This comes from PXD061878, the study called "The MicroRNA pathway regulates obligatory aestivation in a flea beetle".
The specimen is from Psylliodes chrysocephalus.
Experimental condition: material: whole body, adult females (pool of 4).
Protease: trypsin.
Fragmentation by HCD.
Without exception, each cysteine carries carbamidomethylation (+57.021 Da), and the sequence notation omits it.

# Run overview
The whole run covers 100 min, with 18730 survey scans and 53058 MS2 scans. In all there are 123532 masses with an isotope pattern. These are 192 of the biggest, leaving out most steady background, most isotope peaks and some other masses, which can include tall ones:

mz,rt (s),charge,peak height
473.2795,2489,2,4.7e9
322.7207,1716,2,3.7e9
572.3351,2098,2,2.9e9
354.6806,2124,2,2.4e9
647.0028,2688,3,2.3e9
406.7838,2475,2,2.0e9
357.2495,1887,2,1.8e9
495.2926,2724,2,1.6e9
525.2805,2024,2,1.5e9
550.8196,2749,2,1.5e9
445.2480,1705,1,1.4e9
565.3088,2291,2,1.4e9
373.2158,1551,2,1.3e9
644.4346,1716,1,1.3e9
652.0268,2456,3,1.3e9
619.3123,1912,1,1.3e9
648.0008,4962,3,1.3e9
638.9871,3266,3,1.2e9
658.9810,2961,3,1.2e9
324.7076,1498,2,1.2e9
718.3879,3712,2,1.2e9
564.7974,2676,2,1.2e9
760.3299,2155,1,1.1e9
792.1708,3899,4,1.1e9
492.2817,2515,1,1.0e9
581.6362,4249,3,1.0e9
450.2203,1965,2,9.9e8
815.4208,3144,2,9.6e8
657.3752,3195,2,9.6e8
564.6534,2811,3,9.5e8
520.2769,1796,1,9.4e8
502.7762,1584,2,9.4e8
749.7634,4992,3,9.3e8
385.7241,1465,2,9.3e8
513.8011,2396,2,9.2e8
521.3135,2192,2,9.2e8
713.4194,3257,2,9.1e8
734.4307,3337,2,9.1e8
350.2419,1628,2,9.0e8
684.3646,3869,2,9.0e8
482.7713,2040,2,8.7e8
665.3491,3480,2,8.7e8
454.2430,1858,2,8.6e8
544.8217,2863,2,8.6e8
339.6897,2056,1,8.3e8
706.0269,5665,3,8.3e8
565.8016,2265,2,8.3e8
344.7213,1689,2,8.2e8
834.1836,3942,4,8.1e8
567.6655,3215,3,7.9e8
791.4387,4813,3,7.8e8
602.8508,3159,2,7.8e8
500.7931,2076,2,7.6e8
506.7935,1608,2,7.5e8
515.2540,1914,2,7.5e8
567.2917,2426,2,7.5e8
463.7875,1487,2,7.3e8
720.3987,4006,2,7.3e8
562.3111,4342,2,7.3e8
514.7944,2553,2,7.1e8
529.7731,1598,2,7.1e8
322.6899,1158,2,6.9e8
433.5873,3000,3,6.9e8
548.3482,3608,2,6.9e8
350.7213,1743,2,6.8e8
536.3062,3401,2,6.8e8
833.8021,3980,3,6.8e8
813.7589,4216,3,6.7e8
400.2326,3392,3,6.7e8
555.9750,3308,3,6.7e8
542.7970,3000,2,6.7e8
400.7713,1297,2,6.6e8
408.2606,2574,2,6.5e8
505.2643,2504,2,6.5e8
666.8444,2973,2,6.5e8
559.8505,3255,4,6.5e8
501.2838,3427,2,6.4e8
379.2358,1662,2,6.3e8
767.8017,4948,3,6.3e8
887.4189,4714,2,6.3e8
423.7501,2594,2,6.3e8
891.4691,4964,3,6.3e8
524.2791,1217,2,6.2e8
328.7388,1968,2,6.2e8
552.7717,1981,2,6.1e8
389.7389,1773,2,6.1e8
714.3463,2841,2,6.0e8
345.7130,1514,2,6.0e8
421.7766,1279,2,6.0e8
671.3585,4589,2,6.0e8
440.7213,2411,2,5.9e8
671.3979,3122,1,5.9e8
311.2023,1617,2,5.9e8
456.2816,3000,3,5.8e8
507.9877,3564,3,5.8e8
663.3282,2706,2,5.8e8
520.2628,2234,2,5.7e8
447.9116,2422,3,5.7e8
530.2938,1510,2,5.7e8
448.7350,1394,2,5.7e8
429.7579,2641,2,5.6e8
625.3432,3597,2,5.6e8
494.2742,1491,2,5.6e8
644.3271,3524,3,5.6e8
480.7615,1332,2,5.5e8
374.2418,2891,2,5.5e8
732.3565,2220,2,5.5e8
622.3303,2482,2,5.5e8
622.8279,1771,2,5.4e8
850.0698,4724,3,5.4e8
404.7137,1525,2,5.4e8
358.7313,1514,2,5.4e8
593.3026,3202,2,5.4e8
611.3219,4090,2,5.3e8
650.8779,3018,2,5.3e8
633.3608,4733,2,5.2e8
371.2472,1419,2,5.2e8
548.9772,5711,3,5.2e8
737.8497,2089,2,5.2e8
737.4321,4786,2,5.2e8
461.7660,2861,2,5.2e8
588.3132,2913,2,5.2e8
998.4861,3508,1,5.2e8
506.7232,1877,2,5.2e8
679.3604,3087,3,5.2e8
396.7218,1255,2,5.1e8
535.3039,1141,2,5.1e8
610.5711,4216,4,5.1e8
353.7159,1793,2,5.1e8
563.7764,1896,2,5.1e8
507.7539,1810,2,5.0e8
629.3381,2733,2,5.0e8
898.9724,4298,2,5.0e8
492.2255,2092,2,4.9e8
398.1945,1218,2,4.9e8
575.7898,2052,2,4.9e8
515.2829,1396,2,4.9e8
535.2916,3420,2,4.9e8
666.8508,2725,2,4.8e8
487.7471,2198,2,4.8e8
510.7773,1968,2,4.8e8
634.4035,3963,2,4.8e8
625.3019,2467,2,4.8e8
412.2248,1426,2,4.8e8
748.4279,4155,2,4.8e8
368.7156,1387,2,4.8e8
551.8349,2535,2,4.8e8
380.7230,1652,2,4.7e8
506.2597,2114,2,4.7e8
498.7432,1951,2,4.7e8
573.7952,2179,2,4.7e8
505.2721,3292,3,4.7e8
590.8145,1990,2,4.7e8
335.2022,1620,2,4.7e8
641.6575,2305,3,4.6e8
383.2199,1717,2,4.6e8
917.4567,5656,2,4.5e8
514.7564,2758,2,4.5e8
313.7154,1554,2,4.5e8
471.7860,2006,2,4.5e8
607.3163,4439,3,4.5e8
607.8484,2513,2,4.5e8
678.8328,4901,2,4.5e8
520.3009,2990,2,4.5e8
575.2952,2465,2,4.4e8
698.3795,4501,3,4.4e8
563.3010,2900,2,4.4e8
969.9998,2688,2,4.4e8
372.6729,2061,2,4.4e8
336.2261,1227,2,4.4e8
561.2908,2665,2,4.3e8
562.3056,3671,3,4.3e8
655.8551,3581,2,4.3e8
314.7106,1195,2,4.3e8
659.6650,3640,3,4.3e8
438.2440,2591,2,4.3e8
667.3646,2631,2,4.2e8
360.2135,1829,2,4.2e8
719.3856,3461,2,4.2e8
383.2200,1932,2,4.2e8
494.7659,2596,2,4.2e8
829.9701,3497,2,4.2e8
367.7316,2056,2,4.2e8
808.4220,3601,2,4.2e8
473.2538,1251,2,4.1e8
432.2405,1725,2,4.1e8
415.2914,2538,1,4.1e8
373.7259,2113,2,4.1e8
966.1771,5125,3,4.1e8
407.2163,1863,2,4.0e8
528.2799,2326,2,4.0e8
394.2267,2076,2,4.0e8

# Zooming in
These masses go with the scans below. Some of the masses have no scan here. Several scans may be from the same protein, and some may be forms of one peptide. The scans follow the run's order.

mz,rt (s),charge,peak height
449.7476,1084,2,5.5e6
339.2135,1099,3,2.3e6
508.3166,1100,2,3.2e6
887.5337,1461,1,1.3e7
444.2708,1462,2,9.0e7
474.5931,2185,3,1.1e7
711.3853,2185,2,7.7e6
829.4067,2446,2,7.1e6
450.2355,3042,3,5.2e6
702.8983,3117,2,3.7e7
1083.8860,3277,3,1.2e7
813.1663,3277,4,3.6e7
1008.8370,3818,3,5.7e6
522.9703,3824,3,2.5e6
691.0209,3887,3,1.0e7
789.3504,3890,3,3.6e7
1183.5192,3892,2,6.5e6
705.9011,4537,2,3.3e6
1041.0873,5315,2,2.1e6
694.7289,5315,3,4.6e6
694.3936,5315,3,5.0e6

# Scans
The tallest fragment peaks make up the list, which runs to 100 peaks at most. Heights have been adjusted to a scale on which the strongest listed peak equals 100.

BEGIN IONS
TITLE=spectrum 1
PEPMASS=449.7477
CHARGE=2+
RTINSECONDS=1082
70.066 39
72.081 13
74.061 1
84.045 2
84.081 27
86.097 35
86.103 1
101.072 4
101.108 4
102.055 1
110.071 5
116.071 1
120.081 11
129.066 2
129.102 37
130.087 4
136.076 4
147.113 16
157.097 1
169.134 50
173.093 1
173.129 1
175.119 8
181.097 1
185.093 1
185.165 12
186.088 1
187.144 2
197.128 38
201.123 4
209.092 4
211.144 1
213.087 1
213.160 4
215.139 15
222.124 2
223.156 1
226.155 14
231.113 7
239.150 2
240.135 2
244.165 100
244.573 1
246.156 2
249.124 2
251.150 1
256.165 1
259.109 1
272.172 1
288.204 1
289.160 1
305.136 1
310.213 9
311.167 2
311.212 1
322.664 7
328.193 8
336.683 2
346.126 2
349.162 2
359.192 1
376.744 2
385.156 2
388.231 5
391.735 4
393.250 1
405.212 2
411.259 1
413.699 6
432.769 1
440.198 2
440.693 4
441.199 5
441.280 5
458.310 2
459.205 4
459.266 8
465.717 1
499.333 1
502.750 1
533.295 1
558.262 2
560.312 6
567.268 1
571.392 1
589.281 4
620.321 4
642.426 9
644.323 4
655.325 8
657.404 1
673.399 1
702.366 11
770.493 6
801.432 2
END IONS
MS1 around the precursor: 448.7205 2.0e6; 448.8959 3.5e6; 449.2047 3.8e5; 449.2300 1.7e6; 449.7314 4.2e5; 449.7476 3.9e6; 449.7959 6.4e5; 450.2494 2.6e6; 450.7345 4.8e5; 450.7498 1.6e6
Top hit: PVLTEDPK (almost certain)
Assigned peaks: 70.066 [imm P] | 72.081 [imm V] | 74.061 [imm T] | 84.045 [imm E-H2O] | 84.081 [imm K-NH3] | 86.097 [imm L/I] | 101.108 [imm K] | 102.055 [imm E] | 129.102 [y1-H2O] | 130.087 [y1-NH3] | 147.113 [y1] | 169.134 [a2] | 185.093 [int DP-CO] | 185.165 [int VL-CO] | 187.144 [int LT-CO] | 197.128 [b2] | 213.087 [int DP] | 213.160 [int VL] | 215.139 [int LT] | 226.155 [y2-H2O] | 244.165 [y2] | 310.213 [b3] | 346.126 [int TED] | 359.192 [y3] | 393.250 [b4-H2O] | 411.259 [b4] | 459.205 [int LTED] | 589.281 [y5] | 655.325 [b6] | 702.366 [y6] | 801.432 [y7]

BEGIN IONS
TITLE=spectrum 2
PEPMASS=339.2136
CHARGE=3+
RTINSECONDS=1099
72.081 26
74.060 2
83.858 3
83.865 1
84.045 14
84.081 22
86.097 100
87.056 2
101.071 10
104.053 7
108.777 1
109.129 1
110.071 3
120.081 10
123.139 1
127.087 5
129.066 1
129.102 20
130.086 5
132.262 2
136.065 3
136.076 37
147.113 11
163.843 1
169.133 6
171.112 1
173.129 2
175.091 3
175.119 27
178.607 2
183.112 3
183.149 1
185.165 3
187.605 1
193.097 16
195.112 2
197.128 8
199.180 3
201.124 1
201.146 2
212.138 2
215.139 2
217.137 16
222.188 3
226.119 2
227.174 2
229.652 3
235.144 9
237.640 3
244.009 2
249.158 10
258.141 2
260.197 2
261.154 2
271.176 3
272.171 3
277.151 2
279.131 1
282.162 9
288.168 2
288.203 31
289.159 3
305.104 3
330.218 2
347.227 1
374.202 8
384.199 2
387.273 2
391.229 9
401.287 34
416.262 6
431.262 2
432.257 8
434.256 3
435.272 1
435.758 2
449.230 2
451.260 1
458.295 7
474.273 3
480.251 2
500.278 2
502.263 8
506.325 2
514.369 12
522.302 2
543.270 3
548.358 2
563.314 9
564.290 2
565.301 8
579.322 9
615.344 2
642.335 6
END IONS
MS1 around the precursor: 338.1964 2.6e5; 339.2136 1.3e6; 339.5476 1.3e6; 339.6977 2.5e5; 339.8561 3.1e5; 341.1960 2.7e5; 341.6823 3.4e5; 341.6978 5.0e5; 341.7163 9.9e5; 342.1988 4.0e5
Top hit: KSSAQIILR (almost certain)
Assigned peaks: 84.045 [imm Q-NH3] | 84.081 [imm K-NH3] | 86.097 [imm L/I] | 101.071 [imm Q] | 175.119 [y1] | 187.605 [b4++] | 201.146 [y3++] | 271.176 [y2-NH3] | 288.203 [y2] | 374.202 [b4] | 401.287 [y3] | 435.758 [y8-NH3++] | 502.263 [b5] | 514.369 [y4] | 615.344 [b6]

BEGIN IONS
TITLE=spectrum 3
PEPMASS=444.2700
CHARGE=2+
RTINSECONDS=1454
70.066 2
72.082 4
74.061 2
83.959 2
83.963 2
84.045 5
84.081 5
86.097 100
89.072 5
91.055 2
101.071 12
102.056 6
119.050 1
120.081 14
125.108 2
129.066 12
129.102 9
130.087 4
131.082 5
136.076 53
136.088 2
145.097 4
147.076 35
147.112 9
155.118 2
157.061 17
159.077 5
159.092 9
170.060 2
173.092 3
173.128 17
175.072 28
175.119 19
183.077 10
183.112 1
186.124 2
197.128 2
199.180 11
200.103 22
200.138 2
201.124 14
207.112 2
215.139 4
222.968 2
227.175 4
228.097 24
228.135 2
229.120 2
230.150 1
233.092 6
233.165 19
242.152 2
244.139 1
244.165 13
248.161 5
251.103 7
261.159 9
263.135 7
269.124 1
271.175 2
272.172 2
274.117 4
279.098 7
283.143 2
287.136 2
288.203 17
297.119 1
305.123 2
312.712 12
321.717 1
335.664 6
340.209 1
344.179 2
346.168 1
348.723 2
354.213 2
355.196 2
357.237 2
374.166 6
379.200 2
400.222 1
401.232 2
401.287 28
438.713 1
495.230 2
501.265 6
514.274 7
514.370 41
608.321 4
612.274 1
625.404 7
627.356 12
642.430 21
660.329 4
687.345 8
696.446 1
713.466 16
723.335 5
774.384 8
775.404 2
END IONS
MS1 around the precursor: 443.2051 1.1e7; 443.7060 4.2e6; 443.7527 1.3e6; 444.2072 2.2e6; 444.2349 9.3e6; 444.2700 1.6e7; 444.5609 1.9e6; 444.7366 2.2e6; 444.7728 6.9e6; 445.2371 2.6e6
Compared with scan 2, the neutral mass is about 128.09 Da lighter. The peaks in common include that scan's y1, y2, y3 and y4. Shifted by that mass: scan 2's b5 to 374.166 (b4 here).
Top hit: SSAQIILR (almost certain)
Assigned peaks: 84.045 [imm Q-NH3] | 86.097 [imm L/I] | 101.071 [imm Q] | 131.082 [int SA-CO] | 147.076 [a2] | 157.061 [b2-H2O] | 159.077 [int SA] | 175.072 [b2] | 175.119 [y1] | 199.180 [int II-CO] | 200.103 [int AQ] | 227.175 [int II] | 228.097 [b3-H2O] | 242.152 [int QI] | 269.124 [int SAQ-H2O] | 271.175 [y2-NH3] | 287.136 [int SAQ] | 288.203 [y2] | 321.717 [y5++] | 348.723 [y6-NH3++] | 357.237 [y6++] | 374.166 [b4] | 400.222 [int SAQI] | 401.287 [y3] | 514.370 [y4] | 625.404 [y5-NH3] | 642.430 [y5] | 696.446 [y6-NH3] | 713.466 [y6]

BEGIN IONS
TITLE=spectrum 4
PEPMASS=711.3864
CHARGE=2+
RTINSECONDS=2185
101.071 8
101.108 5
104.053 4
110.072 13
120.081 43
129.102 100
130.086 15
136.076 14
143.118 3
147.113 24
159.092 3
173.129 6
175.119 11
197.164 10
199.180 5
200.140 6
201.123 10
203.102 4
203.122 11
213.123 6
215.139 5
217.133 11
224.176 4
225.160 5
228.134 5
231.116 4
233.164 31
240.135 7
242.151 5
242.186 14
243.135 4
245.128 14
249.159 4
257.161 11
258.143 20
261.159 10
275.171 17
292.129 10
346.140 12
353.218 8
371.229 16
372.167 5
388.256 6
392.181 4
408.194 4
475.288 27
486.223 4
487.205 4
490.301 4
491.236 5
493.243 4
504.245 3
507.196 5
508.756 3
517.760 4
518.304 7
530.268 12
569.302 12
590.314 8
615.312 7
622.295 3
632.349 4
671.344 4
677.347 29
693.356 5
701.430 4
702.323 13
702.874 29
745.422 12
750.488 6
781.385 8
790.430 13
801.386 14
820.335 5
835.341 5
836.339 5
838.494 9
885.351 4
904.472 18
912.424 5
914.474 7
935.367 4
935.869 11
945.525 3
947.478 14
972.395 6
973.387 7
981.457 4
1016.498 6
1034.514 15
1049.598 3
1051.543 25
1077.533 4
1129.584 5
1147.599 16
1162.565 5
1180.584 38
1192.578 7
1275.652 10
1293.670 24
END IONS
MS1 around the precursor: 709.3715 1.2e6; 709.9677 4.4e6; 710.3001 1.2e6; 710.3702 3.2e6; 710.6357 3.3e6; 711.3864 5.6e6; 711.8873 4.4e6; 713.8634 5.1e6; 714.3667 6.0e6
Top hit: KLEFNISDSLQK (almost certain)
Assigned peaks: 101.071 [imm Q] | 101.108 [a1] | 120.081 [imm F] | 129.102 [y1-H2O] | 130.086 [y1-NH3] | 147.113 [y1] | 173.129 [int IS-CO] | 200.140 [int NI-CO] | 201.123 [int IS] | 215.139 [int LE-CO] | 224.176 [b2-H2O] | 225.160 [b2-NH3] | 228.134 [int NI] | 242.151 [int LQ] | 242.186 [b2] | 243.135 [int LE] | 257.161 [y2-H2O] | 258.143 [y2-NH3] | 275.171 [y2] | 353.218 [b3-H2O] | 371.229 [b3] | 388.256 [y3] | 475.288 [y4] | 504.245 [int LEFN] | 508.756 [b9-H2O++] | 517.760 [b9++] | 590.314 [y5] | 615.312 [b5-NH3] | 677.347 [y6] | 702.874 [p-NH3++] | 745.422 [b6] | 790.430 [y7] | 904.472 [y8] | 947.478 [b8] | 1016.498 [b9-H2O] | 1034.514 [b9] | 1051.543 [y9] | 1129.584 [b10-H2O] | 1147.599 [b10] | 1162.565 [y10-H2O] | 1180.584 [y10] | 1275.652 [b11] | 1293.670 [y11]

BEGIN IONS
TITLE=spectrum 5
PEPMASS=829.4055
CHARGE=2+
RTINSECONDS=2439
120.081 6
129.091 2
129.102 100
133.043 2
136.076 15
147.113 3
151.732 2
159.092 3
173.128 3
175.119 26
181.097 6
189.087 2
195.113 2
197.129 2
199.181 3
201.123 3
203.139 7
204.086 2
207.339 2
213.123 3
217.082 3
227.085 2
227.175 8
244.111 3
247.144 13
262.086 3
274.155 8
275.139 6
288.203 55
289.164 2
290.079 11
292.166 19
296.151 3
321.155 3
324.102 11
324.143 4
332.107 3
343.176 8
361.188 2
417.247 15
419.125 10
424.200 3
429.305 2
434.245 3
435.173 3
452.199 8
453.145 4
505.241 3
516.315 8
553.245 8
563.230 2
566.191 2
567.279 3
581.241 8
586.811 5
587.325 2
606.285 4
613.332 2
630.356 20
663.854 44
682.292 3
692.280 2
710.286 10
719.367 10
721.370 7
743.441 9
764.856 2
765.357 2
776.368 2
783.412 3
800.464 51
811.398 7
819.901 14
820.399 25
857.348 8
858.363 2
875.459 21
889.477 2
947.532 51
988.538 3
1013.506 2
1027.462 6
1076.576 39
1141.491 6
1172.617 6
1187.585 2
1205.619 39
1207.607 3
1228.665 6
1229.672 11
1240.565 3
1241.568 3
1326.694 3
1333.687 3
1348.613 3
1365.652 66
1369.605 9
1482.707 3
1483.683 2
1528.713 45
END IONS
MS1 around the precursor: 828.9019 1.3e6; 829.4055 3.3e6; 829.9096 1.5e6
Top hit: SEDPGPSIGVLTSENR (highly likely)
Assigned peaks: 175.119 [y1] | 189.087 [a2] | 217.082 [b2] | 289.164 [y2] | 332.107 [b3] | 505.241 [y4] | 586.811 [y11++] | 606.285 [y5] | 663.854 [y13++] | 719.367 [y6] | 721.370 [y14++] | 820.399 [p-H2O++] | 875.459 [y8] | 988.538 [y9] | 1172.617 [y11] | 1229.672 [y12] | 1326.694 [y13] | 1483.683 [b15]
Another precursor seems to contribute: KYCEEFGLNVEIR (2+), giving 288.203 [y2] | 292.166 [b2] | 417.247 [y3] | 452.199 [b3] | 516.315 [y4] | 581.241 [b4] | 630.356 [y5] | 710.286 [b5] | 743.441 [y6] | 800.464 [y7] | 857.348 [b6] | 947.532 [y8] | 1076.576 [y9] | 1141.491 [b9] | 1205.619 [y10] | 1240.565 [b10] | 1365.652 [y11] | 1369.605 [b11] | 1528.713 [y12]

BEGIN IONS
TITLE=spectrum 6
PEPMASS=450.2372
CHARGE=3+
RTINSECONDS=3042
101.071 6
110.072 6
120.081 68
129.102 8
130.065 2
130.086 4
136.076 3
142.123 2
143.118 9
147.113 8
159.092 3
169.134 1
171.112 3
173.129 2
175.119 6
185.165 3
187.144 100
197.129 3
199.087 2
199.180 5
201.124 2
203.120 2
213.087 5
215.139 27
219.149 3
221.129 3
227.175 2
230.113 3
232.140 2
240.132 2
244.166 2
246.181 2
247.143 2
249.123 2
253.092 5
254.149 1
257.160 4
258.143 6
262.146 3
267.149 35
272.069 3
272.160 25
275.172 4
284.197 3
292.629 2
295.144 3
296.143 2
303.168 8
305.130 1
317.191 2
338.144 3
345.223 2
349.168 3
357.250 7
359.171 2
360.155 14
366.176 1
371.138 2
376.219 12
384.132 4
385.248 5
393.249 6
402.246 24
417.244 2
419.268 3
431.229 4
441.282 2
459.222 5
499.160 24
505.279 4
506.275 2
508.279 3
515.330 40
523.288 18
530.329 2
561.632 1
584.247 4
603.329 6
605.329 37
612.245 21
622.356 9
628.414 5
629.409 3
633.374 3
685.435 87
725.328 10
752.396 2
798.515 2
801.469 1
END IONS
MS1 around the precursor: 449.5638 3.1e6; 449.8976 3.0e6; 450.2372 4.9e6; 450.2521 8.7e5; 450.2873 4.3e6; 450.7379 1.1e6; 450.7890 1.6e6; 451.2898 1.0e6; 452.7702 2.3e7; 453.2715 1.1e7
Top hit: DMHDILVFTQK isolated at M+2 (highly likely)
Assigned peaks: 101.071 [imm Q] | 110.072 [imm H] | 120.081 [imm F] | 129.102 [y1-H2O] | 130.086 [y1-NH3] | 147.113 [y1] | 257.160 [y2-H2O] | 258.143 [y2-NH3] | 262.146 [y4++] | 275.172 [y2] | 303.168 [y5-NH3++] | 366.176 [int HDI] | 376.219 [y3] | 384.132 [b3] | 499.160 [b4] | 505.279 [y4-H2O] | 523.288 [y4] | 584.247 [a5] | 605.329 [y5-NH3] | 612.245 [b5] | 622.356 [y5] | 725.328 [b6]

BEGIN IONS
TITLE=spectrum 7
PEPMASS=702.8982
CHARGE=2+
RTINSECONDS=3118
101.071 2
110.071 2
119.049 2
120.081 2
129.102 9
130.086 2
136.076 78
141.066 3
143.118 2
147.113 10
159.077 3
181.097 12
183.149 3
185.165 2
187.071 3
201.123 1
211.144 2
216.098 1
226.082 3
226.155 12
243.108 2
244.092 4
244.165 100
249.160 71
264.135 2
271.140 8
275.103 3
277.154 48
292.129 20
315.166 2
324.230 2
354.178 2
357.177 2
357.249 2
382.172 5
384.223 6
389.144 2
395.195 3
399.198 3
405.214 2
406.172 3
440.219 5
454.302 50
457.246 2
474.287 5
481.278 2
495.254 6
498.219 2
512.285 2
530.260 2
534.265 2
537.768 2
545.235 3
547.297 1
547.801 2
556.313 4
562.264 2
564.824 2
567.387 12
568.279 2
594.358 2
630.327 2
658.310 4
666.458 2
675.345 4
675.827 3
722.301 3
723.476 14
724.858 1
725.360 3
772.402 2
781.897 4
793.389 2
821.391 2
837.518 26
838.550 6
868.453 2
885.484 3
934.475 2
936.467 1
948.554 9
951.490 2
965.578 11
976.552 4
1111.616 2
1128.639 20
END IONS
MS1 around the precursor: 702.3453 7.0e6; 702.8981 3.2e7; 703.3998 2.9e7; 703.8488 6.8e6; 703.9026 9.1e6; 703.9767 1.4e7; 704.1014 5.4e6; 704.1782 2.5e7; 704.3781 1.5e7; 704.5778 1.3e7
Top hit: YLYQNGVIPIPK (almost certain)
Assigned peaks: 101.071 [imm Q] | 129.102 [y1-H2O] | 130.086 [y1-NH3] | 136.076 [imm Y] | 147.113 [y1] | 183.149 [int IP-CO] | 211.144 [int IP] | 226.155 [y2-H2O] | 243.108 [int QN] | 244.165 [y2] | 249.160 [a2] | 264.135 [int YQ-CO] | 271.140 [int NGV] | 277.154 [b2] | 292.129 [int YQ] | 324.230 [int IPI] | 357.249 [y3] | 384.223 [int NGVI] | 399.198 [int QNGV] | 405.214 [int LYQ] | 406.172 [int YQN] | 440.219 [b3] | 454.302 [y4] | 556.313 [y10-NH3++] | 564.824 [y10++] | 567.387 [y5] | 568.279 [b4] | 666.458 [y6] | 723.476 [y7] | 837.518 [y8] | 934.475 [b8-NH3] | 948.554 [y9-NH3] | 951.490 [b8] | 965.578 [y9] | 1111.616 [y10-NH3] | 1128.639 [y10]

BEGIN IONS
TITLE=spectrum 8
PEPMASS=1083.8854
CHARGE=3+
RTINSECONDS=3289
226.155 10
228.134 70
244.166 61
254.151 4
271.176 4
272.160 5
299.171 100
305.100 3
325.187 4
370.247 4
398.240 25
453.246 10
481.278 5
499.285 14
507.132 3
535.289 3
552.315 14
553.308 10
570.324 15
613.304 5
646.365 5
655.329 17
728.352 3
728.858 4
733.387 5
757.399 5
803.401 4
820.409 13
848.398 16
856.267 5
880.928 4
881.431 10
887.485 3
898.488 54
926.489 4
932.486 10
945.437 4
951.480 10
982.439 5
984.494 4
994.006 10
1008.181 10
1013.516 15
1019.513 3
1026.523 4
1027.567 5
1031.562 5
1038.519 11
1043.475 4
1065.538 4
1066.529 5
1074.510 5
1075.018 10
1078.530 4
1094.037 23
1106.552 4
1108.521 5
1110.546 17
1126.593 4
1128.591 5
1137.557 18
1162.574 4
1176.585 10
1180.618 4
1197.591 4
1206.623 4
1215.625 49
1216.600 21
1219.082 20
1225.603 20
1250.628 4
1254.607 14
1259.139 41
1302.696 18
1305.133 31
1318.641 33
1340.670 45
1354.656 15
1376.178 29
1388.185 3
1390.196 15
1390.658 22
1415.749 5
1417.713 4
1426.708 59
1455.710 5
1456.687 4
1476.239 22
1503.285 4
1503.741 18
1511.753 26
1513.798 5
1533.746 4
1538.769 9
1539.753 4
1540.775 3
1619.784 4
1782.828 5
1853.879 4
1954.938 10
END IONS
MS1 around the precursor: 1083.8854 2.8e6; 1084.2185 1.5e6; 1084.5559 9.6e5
Top hit: NIAVTAYSPLGSPDRPWAKPDDPVLTEDPK (highly likely)
Assigned peaks: 226.155 [y2-H2O] | 228.134 [b2] | 244.166 [y2] | 254.151 [int AVT-H2O] | 271.176 [a3] | 272.160 [int AVT] | 299.171 [b3] | 370.247 [a4] | 398.240 [b4] | 481.278 [b5-H2O] | 499.285 [b5] | 552.315 [b6-H2O] | 553.308 [b6-NH3] | 570.324 [b6] | 613.304 [y11++] | 655.329 [int PVLTED] | 733.387 [b7] | 803.401 [b8-NH3] | 820.409 [b8] | 898.488 [y8] | 932.486 [y16++] | 984.494 [y27+++] | 1008.181 [y28+++] | 1013.516 [y9] | 1038.519 [y18++] | 1110.546 [y20++] | 1176.585 [b22++] | 1206.623 [y22-H2O++] | 1215.625 [y22++] | 1216.600 [b23-NH3++] | 1225.603 [y11] | 1250.628 [y23-NH3++] | 1259.139 [y23++] | 1340.670 [y24++] | 1376.178 [y25++] | 1417.713 [y26-H2O++] | 1426.708 [y26++] | 1476.239 [y27++] | 1503.741 [b28++] | 1511.753 [y28++]

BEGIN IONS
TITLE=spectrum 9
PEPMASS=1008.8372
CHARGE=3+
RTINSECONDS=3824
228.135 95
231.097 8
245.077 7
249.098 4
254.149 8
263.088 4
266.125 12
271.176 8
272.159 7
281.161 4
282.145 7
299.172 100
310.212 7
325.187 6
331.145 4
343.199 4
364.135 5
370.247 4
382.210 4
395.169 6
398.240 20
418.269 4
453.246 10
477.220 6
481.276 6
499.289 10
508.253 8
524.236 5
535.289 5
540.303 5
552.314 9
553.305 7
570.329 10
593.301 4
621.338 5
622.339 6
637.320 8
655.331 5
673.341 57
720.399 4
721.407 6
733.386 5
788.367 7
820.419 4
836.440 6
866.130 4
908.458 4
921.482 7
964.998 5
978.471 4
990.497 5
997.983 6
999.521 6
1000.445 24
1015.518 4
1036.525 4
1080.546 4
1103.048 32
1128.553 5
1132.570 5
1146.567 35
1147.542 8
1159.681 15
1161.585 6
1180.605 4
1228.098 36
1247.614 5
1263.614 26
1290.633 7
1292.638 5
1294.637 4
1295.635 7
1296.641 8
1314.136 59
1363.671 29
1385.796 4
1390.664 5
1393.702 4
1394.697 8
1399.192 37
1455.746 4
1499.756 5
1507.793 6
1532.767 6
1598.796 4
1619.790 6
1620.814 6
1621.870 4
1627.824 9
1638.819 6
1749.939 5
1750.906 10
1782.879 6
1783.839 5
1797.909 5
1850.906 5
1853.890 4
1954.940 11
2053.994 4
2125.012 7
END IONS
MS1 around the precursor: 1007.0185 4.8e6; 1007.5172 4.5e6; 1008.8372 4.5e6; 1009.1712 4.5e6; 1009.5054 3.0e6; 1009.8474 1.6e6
Relative to scan 8, this peptide measures about 225.14 Da lighter. Shared peaks include scan 8's b2, b3, b4, b5, b6, b7 and b8. Moved by the same mass, divided by the ion's charge: that scan's y8 to 673.341 (y6 here), y9 to 788.367 (y7 here), y11 to 1000.445 (y9 here), y20++ to 997.983 (y18++ here), y22++ to 1103.048 (y20++ here).
Top hit: NIAVTAYSPLGSPDRPWAKPDDPVLTED (almost certain)
Assigned peaks: 228.135 [b2] | 231.097 [int TE] | 245.077 [y2-H2O] | 254.149 [int AVT-H2O] | 263.088 [y2] | 271.176 [a3] | 272.159 [int AVT] | 281.161 [b3-H2O] | 282.145 [b3-NH3] | 299.172 [b3] | 310.212 [int PVL] | 343.199 [int AVTA] | 364.135 [y3] | 370.247 [a4] | 398.240 [b4] | 477.220 [y4] | 481.276 [b5-H2O] | 499.289 [b5] | 524.236 [int PDDPV] | 540.303 [int PVLTE] | 552.314 [b6-H2O] | 553.305 [b6-NH3] | 570.329 [b6] | 637.320 [int PDDPVL] | 655.331 [y6-H2O] | 673.341 [y6] | 733.386 [b7] | 788.367 [y7] | 820.419 [b8] | 997.983 [y18++] | 1000.445 [y9] | 1103.048 [y20++] | 1128.553 [y10] | 1146.567 [y21++] | 1228.098 [y22++] | 1263.614 [y23++] | 1314.136 [y24++] | 1363.671 [y25++] | 1390.664 [y26-NH3++] | 1399.192 [y26++] | 1455.746 [y27++] | 1620.814 [y14-H2O] | 1638.819 [y14] | 1850.906 [y16]

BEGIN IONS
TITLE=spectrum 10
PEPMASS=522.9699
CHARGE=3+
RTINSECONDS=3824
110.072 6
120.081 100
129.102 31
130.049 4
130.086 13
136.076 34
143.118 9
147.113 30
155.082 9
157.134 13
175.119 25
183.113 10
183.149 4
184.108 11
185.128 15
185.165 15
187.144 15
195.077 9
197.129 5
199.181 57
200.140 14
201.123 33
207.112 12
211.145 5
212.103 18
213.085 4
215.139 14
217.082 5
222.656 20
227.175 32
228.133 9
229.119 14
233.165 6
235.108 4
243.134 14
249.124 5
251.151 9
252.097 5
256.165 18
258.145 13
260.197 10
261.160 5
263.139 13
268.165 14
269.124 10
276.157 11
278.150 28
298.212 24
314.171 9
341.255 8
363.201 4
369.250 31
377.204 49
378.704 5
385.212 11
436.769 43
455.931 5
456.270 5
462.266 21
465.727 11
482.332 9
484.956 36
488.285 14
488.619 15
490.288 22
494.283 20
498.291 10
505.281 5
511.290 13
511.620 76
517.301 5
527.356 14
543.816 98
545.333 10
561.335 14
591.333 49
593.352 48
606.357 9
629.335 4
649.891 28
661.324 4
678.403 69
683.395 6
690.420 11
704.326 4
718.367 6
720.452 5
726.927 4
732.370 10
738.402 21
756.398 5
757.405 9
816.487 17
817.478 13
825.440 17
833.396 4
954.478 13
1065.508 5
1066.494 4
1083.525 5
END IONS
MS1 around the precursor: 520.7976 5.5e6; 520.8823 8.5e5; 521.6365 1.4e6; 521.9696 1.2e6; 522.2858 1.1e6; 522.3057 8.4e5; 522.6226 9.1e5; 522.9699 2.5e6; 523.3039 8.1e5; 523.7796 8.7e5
Top hit: NPGLVVDIISDLRR (almost certain)
Assigned peaks: 175.119 [y1] | 184.108 [a2] | 195.077 [b2-NH3] | 212.103 [b2] | 222.656 [y3++] | 252.097 [b3-NH3] | 268.165 [int PGL] | 269.124 [b3] | 314.171 [int VVD] | 436.769 [y7++] | 484.956 [y13+++] | 494.283 [y8++] | 543.816 [y9++] | 593.352 [y10++] | 629.335 [y5-NH3] | 649.891 [y11++] | 678.403 [y12++] | 726.927 [y13++]
Another precursor seems to contribute: LLAAIEESFTITEK (3+), giving 147.113 [y1] | 227.175 [b2] | 276.157 [y2] | 298.212 [b3] | 369.250 [b4] | 377.204 [y3] | 482.332 [b5] | 490.288 [y4] | 591.333 [y5] | 738.402 [y6] | 825.440 [y7] | 954.478 [y8] | 1083.525 [y9]

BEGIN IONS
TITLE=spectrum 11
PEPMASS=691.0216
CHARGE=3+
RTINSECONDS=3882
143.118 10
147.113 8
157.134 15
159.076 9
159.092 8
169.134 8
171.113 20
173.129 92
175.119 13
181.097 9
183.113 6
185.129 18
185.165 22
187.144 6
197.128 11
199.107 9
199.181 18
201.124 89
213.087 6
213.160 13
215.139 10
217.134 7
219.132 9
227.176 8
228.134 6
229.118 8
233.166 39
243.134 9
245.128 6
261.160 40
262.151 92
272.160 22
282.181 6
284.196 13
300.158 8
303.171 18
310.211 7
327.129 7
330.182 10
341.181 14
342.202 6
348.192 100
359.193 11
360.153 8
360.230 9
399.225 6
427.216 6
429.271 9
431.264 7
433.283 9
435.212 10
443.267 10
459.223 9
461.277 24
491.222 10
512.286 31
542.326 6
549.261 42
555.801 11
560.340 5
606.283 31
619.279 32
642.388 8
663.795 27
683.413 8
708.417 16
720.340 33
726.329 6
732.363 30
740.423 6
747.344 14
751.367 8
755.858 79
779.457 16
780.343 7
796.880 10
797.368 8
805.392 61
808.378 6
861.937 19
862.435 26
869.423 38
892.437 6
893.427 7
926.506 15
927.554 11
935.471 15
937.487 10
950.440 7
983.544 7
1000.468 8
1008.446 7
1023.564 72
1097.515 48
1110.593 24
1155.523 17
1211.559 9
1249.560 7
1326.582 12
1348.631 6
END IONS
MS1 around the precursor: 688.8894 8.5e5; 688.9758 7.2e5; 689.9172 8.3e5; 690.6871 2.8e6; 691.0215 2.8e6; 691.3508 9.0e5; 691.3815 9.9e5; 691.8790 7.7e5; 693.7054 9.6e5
Top hit: SLFLVALDNPMHIQNDSR isolated at M+1 (almost certain)
Assigned peaks: 143.118 [int VA-CO] | 157.134 [int AL-CO] | 171.113 [int VA] | 173.129 [a2] | 175.119 [y1] | 183.113 [b2-H2O] | 185.129 [int AL] | 185.165 [int LV-CO] | 201.124 [b2] | 213.160 [int LV] | 229.118 [int LD] | 233.166 [int LF-CO] | 245.128 [y2-NH3] | 261.160 [int LF] | 262.151 [y2] | 284.196 [int LVA] | 300.158 [int ALD] | 327.129 [int DNP] | 330.182 [b3-H2O] | 348.192 [b3] | 360.153 [y3-NH3] | 360.230 [int FLV] | 399.225 [int VALD] | 431.264 [int FLVA] | 433.283 [a4] | 435.212 [y7++] | 443.267 [b4-H2O] | 461.277 [b4] | 491.222 [y4] | 549.261 [y9++] | 560.340 [b5] | 606.283 [y10++] | 619.279 [y5] | 663.795 [y11++] | 720.340 [y12++] | 732.363 [y6] | 747.344 [y13-NH3++] | 755.858 [y13++] | 796.880 [y14-NH3++] | 805.392 [y14++] | 861.937 [y15++] | 862.435 [y15++ isotope] | 869.423 [y7] | 935.471 [y16++] | 1000.468 [y8] | 1097.515 [y9] | 1211.559 [y10] | 1326.582 [y11]

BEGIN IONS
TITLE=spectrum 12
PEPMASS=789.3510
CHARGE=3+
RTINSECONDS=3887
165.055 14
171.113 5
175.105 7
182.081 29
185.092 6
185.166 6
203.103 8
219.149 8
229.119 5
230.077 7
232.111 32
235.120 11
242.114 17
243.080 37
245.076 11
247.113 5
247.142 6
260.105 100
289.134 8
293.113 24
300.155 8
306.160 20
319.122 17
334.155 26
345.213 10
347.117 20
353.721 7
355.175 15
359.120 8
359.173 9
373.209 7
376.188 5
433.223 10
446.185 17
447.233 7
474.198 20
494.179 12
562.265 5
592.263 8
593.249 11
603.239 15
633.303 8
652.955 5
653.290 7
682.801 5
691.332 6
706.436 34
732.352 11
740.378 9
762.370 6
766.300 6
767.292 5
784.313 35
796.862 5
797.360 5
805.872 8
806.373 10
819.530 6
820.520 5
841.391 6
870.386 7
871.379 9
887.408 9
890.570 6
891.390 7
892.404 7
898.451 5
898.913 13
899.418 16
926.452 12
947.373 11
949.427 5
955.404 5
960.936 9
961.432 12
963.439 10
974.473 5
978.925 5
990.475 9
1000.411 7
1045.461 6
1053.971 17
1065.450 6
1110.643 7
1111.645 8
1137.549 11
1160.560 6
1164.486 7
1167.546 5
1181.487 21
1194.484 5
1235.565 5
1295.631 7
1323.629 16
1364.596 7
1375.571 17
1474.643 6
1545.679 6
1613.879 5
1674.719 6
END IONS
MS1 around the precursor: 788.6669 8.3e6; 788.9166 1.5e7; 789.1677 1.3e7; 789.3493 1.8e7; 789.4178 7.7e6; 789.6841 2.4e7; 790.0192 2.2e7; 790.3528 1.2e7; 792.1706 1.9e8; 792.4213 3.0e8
Top hit: VCWFVEAVGHPHYPFNDEY (almost certain)
Assigned peaks: 182.081 [y1] | 232.111 [a2] | 260.105 [b2] | 293.113 [y2-H2O] | 300.155 [int VEA] | 359.120 [int NDE] | 359.173 [int PFN] | 376.188 [int FVE] | 433.223 [int WFV] | 446.185 [b3] | 474.198 [int PFND] | 562.265 [int WFVE] | 593.249 [b4] | 603.239 [int PFNDE] | 766.300 [y6-H2O] | 767.292 [y6-NH3] | 784.313 [y6] | 887.408 [y15++] | 892.404 [b7] | 947.373 [y7] | 960.936 [y16++] | 961.432 [y16++ isotope] | 1045.461 [y17-NH3++] | 1053.971 [y17++] | 1167.546 [b10-H2O] | 1181.487 [y9] | 1375.571 [y11] | 1474.643 [y12] | 1545.679 [y13] | 1674.719 [y14]

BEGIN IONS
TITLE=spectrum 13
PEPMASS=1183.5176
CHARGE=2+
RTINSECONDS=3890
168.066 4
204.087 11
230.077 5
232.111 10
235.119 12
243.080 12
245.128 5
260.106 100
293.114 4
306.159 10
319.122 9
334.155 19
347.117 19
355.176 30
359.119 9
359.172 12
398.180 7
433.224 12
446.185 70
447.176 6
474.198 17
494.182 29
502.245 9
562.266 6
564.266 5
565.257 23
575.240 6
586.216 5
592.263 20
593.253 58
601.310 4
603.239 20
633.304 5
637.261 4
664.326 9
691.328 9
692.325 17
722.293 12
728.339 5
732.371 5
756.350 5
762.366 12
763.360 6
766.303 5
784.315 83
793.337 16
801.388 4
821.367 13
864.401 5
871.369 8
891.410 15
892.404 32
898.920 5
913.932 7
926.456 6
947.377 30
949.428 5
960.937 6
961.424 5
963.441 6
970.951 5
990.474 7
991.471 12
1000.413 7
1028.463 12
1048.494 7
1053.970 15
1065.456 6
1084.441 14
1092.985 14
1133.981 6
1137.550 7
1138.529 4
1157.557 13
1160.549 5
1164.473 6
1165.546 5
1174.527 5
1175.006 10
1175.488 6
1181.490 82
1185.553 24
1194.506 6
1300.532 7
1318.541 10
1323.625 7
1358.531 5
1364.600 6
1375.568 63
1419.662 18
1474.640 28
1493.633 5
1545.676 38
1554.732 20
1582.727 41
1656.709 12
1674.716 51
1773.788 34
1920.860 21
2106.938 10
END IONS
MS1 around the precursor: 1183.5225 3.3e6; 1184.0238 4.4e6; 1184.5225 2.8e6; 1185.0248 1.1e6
The same neutral mass as scan 12, at another charge and at about the same time. Shared peaks include that scan's y7, y9, y11, y12, y13, y14, y16++ and y17++.
Top hit: VCWFVEAVGHPHYPFNDEY (almost certain)
Assigned peaks: 230.077 [int ND] | 232.111 [a2] | 235.119 [int HP] | 245.128 [int PF] | 260.106 [b2] | 293.114 [y2-H2O] | 306.159 [int WF-CO] | 319.122 [int CW-CO] | 334.155 [int WF] | 347.117 [int CW] | 359.119 [int NDE] | 359.172 [int PFN] | 398.180 [int PHY] | 433.224 [int WFV] | 446.185 [b3] | 474.198 [int PFND] | 494.182 [int CWF] | 562.266 [int WFVE] | 565.257 [a4] | 575.240 [b4-H2O] | 593.253 [b4] | 603.239 [int PFNDE] | 664.326 [a5] | 692.325 [b5] | 756.350 [int PHYPFN] | 766.303 [y6-H2O] | 784.315 [y6] | 821.367 [b6] | 892.404 [b7] | 913.932 [b15++] | 947.377 [y7] | 960.937 [y16++] | 970.951 [b16++] | 991.471 [b8] | 1028.463 [b17++] | 1048.494 [b9] | 1053.970 [y17++] | 1084.441 [y8] | 1092.985 [b18++] | 1133.981 [y18++] | 1157.557 [a10] | 1164.473 [y9-NH3] | 1174.527 [p-H2O++] | 1175.006 [p-NH3++] | 1181.490 [y9] | 1185.553 [b10] | 1300.532 [y10-H2O] | 1318.541 [y10] | 1358.531 [y11-NH3] | 1375.568 [y11] | 1419.662 [b12] | 1474.640 [y12] | 1545.676 [y13] | 1554.732 [a13] | 1582.727 [b13] | 1656.709 [y14-H2O] | 1674.716 [y14] | 1773.788 [y15] | 1920.860 [y16] | 2106.938 [y17]

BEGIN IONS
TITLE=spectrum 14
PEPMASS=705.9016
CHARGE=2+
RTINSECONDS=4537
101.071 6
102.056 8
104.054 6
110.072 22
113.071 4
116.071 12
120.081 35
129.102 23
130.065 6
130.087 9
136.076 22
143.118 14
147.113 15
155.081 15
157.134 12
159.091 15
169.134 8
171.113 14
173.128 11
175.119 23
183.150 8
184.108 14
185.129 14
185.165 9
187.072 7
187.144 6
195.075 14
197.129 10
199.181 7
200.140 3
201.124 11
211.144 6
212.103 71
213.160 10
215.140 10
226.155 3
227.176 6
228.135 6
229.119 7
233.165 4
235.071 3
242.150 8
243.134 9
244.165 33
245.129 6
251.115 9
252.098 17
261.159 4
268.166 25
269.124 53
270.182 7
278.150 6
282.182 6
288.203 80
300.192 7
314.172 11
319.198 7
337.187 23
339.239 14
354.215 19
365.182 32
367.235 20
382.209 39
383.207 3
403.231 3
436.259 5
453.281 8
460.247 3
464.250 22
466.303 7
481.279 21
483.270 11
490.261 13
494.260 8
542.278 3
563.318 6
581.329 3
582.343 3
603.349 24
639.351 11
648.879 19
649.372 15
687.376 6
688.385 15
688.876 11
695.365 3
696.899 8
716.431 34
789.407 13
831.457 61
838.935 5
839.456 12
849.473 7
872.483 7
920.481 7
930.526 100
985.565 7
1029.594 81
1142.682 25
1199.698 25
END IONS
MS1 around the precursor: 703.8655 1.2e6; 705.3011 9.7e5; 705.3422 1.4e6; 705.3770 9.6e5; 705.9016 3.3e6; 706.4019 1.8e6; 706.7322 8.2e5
Relative to scan 10, the neutral mass is about 156.10 Da lighter. The peaks in common include that scan's b2, b3 and y1. Moved by the same mass, divided by the ion's charge: scan 10's y13++ to 648.879 (y12++ here).
Top hit: NPGLVVDIISDLR (almost certain)
Assigned peaks: 143.118 [int GL-CO] | 155.081 [int PG] | 171.113 [int GL] | 173.128 [int IS-CO] | 175.119 [y1] | 184.108 [a2] | 185.165 [int LV-CO] | 195.075 [b2-NH3] | 199.181 [int II-CO] | 201.124 [int IS] | 212.103 [b2] | 213.160 [int LV] | 227.176 [int II] | 229.119 [int DI] | 251.115 [b3-H2O] | 252.098 [b3-NH3] | 268.166 [int PGL] | 269.124 [b3] | 270.182 [int GLV] | 288.203 [y2] | 314.172 [int VVD] | 354.215 [a4] | 365.182 [b4-NH3] | 367.235 [int PGLV] | 382.209 [b4] | 403.231 [y3] | 453.281 [a5] | 464.250 [b5-NH3] | 466.303 [int PGLVV] | 481.279 [b5] | 490.261 [y4] | 563.318 [b6-NH3] | 581.329 [int PGLVVD] | 603.349 [y5] | 648.879 [y12++] | 696.899 [p-H2O++] | 716.431 [y6] | 831.457 [y7] | 930.526 [y8] | 1029.594 [y9] | 1142.682 [y10] | 1199.698 [y11]

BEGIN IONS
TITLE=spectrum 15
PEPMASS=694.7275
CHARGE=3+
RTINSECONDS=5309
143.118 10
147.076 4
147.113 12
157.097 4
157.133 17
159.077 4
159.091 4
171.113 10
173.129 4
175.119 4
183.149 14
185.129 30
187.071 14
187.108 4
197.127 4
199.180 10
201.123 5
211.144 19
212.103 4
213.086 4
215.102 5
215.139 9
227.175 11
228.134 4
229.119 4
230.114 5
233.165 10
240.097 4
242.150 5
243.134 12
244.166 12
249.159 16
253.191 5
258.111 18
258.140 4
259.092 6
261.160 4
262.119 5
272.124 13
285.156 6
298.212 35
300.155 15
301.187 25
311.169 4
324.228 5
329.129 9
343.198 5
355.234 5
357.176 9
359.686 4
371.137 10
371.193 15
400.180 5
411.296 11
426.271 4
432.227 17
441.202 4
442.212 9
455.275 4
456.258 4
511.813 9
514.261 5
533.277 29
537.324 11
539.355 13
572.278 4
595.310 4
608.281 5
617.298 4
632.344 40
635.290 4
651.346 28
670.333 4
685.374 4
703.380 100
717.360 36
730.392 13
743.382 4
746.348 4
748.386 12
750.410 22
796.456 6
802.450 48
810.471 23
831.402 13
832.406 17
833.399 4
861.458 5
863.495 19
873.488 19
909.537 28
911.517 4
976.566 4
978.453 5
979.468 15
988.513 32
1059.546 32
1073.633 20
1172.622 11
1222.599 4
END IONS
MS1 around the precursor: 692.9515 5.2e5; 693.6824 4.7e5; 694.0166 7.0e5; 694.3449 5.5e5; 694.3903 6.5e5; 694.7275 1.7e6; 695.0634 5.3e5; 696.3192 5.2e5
Top hit: IYADATLIFPLIVGQTFAK isolated at M+1 (highly likely)
Assigned peaks: 147.113 [y1] | 201.123 [y2-NH3] | 249.159 [a2] | 537.324 [y10++] | 617.298 [b6-H2O] | 651.346 [y6] | 748.386 [b7] | 750.410 [y7] | 861.458 [b8] | 863.495 [y8] | 1073.633 [y10]

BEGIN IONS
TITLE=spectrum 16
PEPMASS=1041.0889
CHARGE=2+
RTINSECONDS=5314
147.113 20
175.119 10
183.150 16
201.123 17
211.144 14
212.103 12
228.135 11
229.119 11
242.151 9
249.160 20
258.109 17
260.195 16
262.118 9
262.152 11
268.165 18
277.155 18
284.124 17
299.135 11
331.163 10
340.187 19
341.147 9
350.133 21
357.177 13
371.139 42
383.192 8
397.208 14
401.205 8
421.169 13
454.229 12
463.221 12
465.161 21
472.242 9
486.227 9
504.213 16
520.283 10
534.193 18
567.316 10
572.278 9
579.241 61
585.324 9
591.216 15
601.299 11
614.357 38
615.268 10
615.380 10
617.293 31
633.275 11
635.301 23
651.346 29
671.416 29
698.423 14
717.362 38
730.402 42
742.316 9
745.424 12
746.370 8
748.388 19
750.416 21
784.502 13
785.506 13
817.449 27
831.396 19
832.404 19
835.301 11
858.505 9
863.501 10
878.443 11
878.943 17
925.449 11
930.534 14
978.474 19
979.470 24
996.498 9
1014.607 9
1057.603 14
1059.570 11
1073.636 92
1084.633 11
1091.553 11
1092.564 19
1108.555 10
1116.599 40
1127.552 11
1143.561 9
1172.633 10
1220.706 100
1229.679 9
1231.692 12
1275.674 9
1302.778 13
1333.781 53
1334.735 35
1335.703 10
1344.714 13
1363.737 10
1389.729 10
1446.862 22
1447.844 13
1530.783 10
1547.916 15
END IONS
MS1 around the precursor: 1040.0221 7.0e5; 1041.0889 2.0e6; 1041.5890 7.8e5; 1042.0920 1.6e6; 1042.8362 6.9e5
Top hit: IYADATLIFPLIVGQTFAK (almost certain)
Assigned peaks: 147.113 [y1] | 201.123 [y2-NH3] | 249.160 [a2] | 258.109 [int ADA] | 277.155 [b2] | 350.133 [int YAD] | 401.205 [int DATL] | 421.169 [int YADA] | 463.221 [b4] | 617.293 [b6-H2O] | 635.301 [b6] | 651.346 [y6] | 748.388 [b7] | 750.416 [y7] | 863.501 [y8] | 1073.636 [y10] | 1220.706 [y11] | 1333.781 [y12] | 1446.862 [y13] | 1547.916 [y14]

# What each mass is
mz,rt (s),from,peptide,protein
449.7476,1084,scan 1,PVLTEDPK,NADP-dependent oxidoreductase domain-containing protein (A0A9P0CCY1)
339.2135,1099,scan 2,KSSAQIILR,NADP-dependent oxidoreductase domain-containing protein (A0A9P0CCY1)
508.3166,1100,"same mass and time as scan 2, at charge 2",KSSAQIILR,NADP-dependent oxidoreductase domain-containing protein (A0A9P0CCY1)
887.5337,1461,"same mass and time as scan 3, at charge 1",SSAQIILR,NADP-dependent oxidoreductase domain-containing protein (A0A9P0CCY1)
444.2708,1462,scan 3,SSAQIILR,NADP-dependent oxidoreductase domain-containing protein (A0A9P0CCY1)
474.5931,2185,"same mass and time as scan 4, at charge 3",KLEFNISDSLQK,Choline/carnitine acyltransferase domain-containing protein (A0A9P0CZJ6)
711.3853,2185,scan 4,KLEFNISDSLQK,Choline/carnitine acyltransferase domain-containing protein (A0A9P0CZJ6)
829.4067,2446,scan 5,SEDPGPSIGVLTSENR,Choline/carnitine acyltransferase domain-containing protein (A0A9P0CZJ6)
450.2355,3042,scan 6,DMHDILVFTQK isolated at M+2,Choline/carnitine acyltransferase domain-containing protein (A0A9P0CZJ6)
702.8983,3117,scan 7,YLYQNGVIPIPK,NADP-dependent oxidoreductase domain-containing protein (A0A9P0CCY1)
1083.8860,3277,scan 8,NIAVTAYSPLGSPDRPWAKPDDPVLTEDPK,NADP-dependent oxidoreductase domain-containing protein (A0A9P0CCY1)
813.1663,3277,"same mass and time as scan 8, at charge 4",NIAVTAYSPLGSPDRPWAKPDDPVLTEDPK,NADP-dependent oxidoreductase domain-containing protein (A0A9P0CCY1)
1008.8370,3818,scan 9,NIAVTAYSPLGSPDRPWAKPDDPVLTED,NADP-dependent oxidoreductase domain-containing protein (A0A9P0CCY1)
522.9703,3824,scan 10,NPGLVVDIISDLRR,deoxyhypusine synthase (A0A9P0G8V9)
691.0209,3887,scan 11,SLFLVALDNPMHIQNDSR isolated at M+1,Choline/carnitine acyltransferase domain-containing protein (A0A9P0CZJ6)
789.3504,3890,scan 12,VCWFVEAVGHPHYPFNDEY,NADP-dependent oxidoreductase domain-containing protein (A0A9P0CCY1)
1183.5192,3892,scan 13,VCWFVEAVGHPHYPFNDEY,NADP-dependent oxidoreductase domain-containing protein (A0A9P0CCY1)
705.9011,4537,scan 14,NPGLVVDIISDLR,deoxyhypusine synthase (A0A9P0G8V9)
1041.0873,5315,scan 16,IYADATLIFPLIVGQTFAK,deoxyhypusine synthase (A0A9P0G8V9)
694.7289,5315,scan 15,IYADATLIFPLIVGQTFAK isolated at M+1,deoxyhypusine synthase (A0A9P0G8V9)
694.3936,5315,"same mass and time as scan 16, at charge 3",IYADATLIFPLIVGQTFAK,deoxyhypusine synthase (A0A9P0G8V9)

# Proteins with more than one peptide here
- Scans 1, 2, 3, 7, 8, 9, 12 and 13: 7 peptides of NADP-dependent oxidoreductase domain-containing protein (PSYICH_LOCUS1266, A0A9P0CCY1). These scans cover residues 205-234, 244-264 and 299-317 of its 317 residues.
- Scans 4, 5, 6 and 11: 4 peptides of Choline/carnitine acyltransferase domain-containing protein (PSYICH_LOCUS8503, A0A9P0CZJ6). These scans cover residues 244-259, 285-302, 383-394 and 616-626 of its 629 residues.
- Scans 10, 14, 15 and 16: 3 peptides of deoxyhypusine synthase (PSYICH_LOCUS6880, A0A9P0G8V9). These scans cover residues 248-261 and 335-353 of its 362 residues.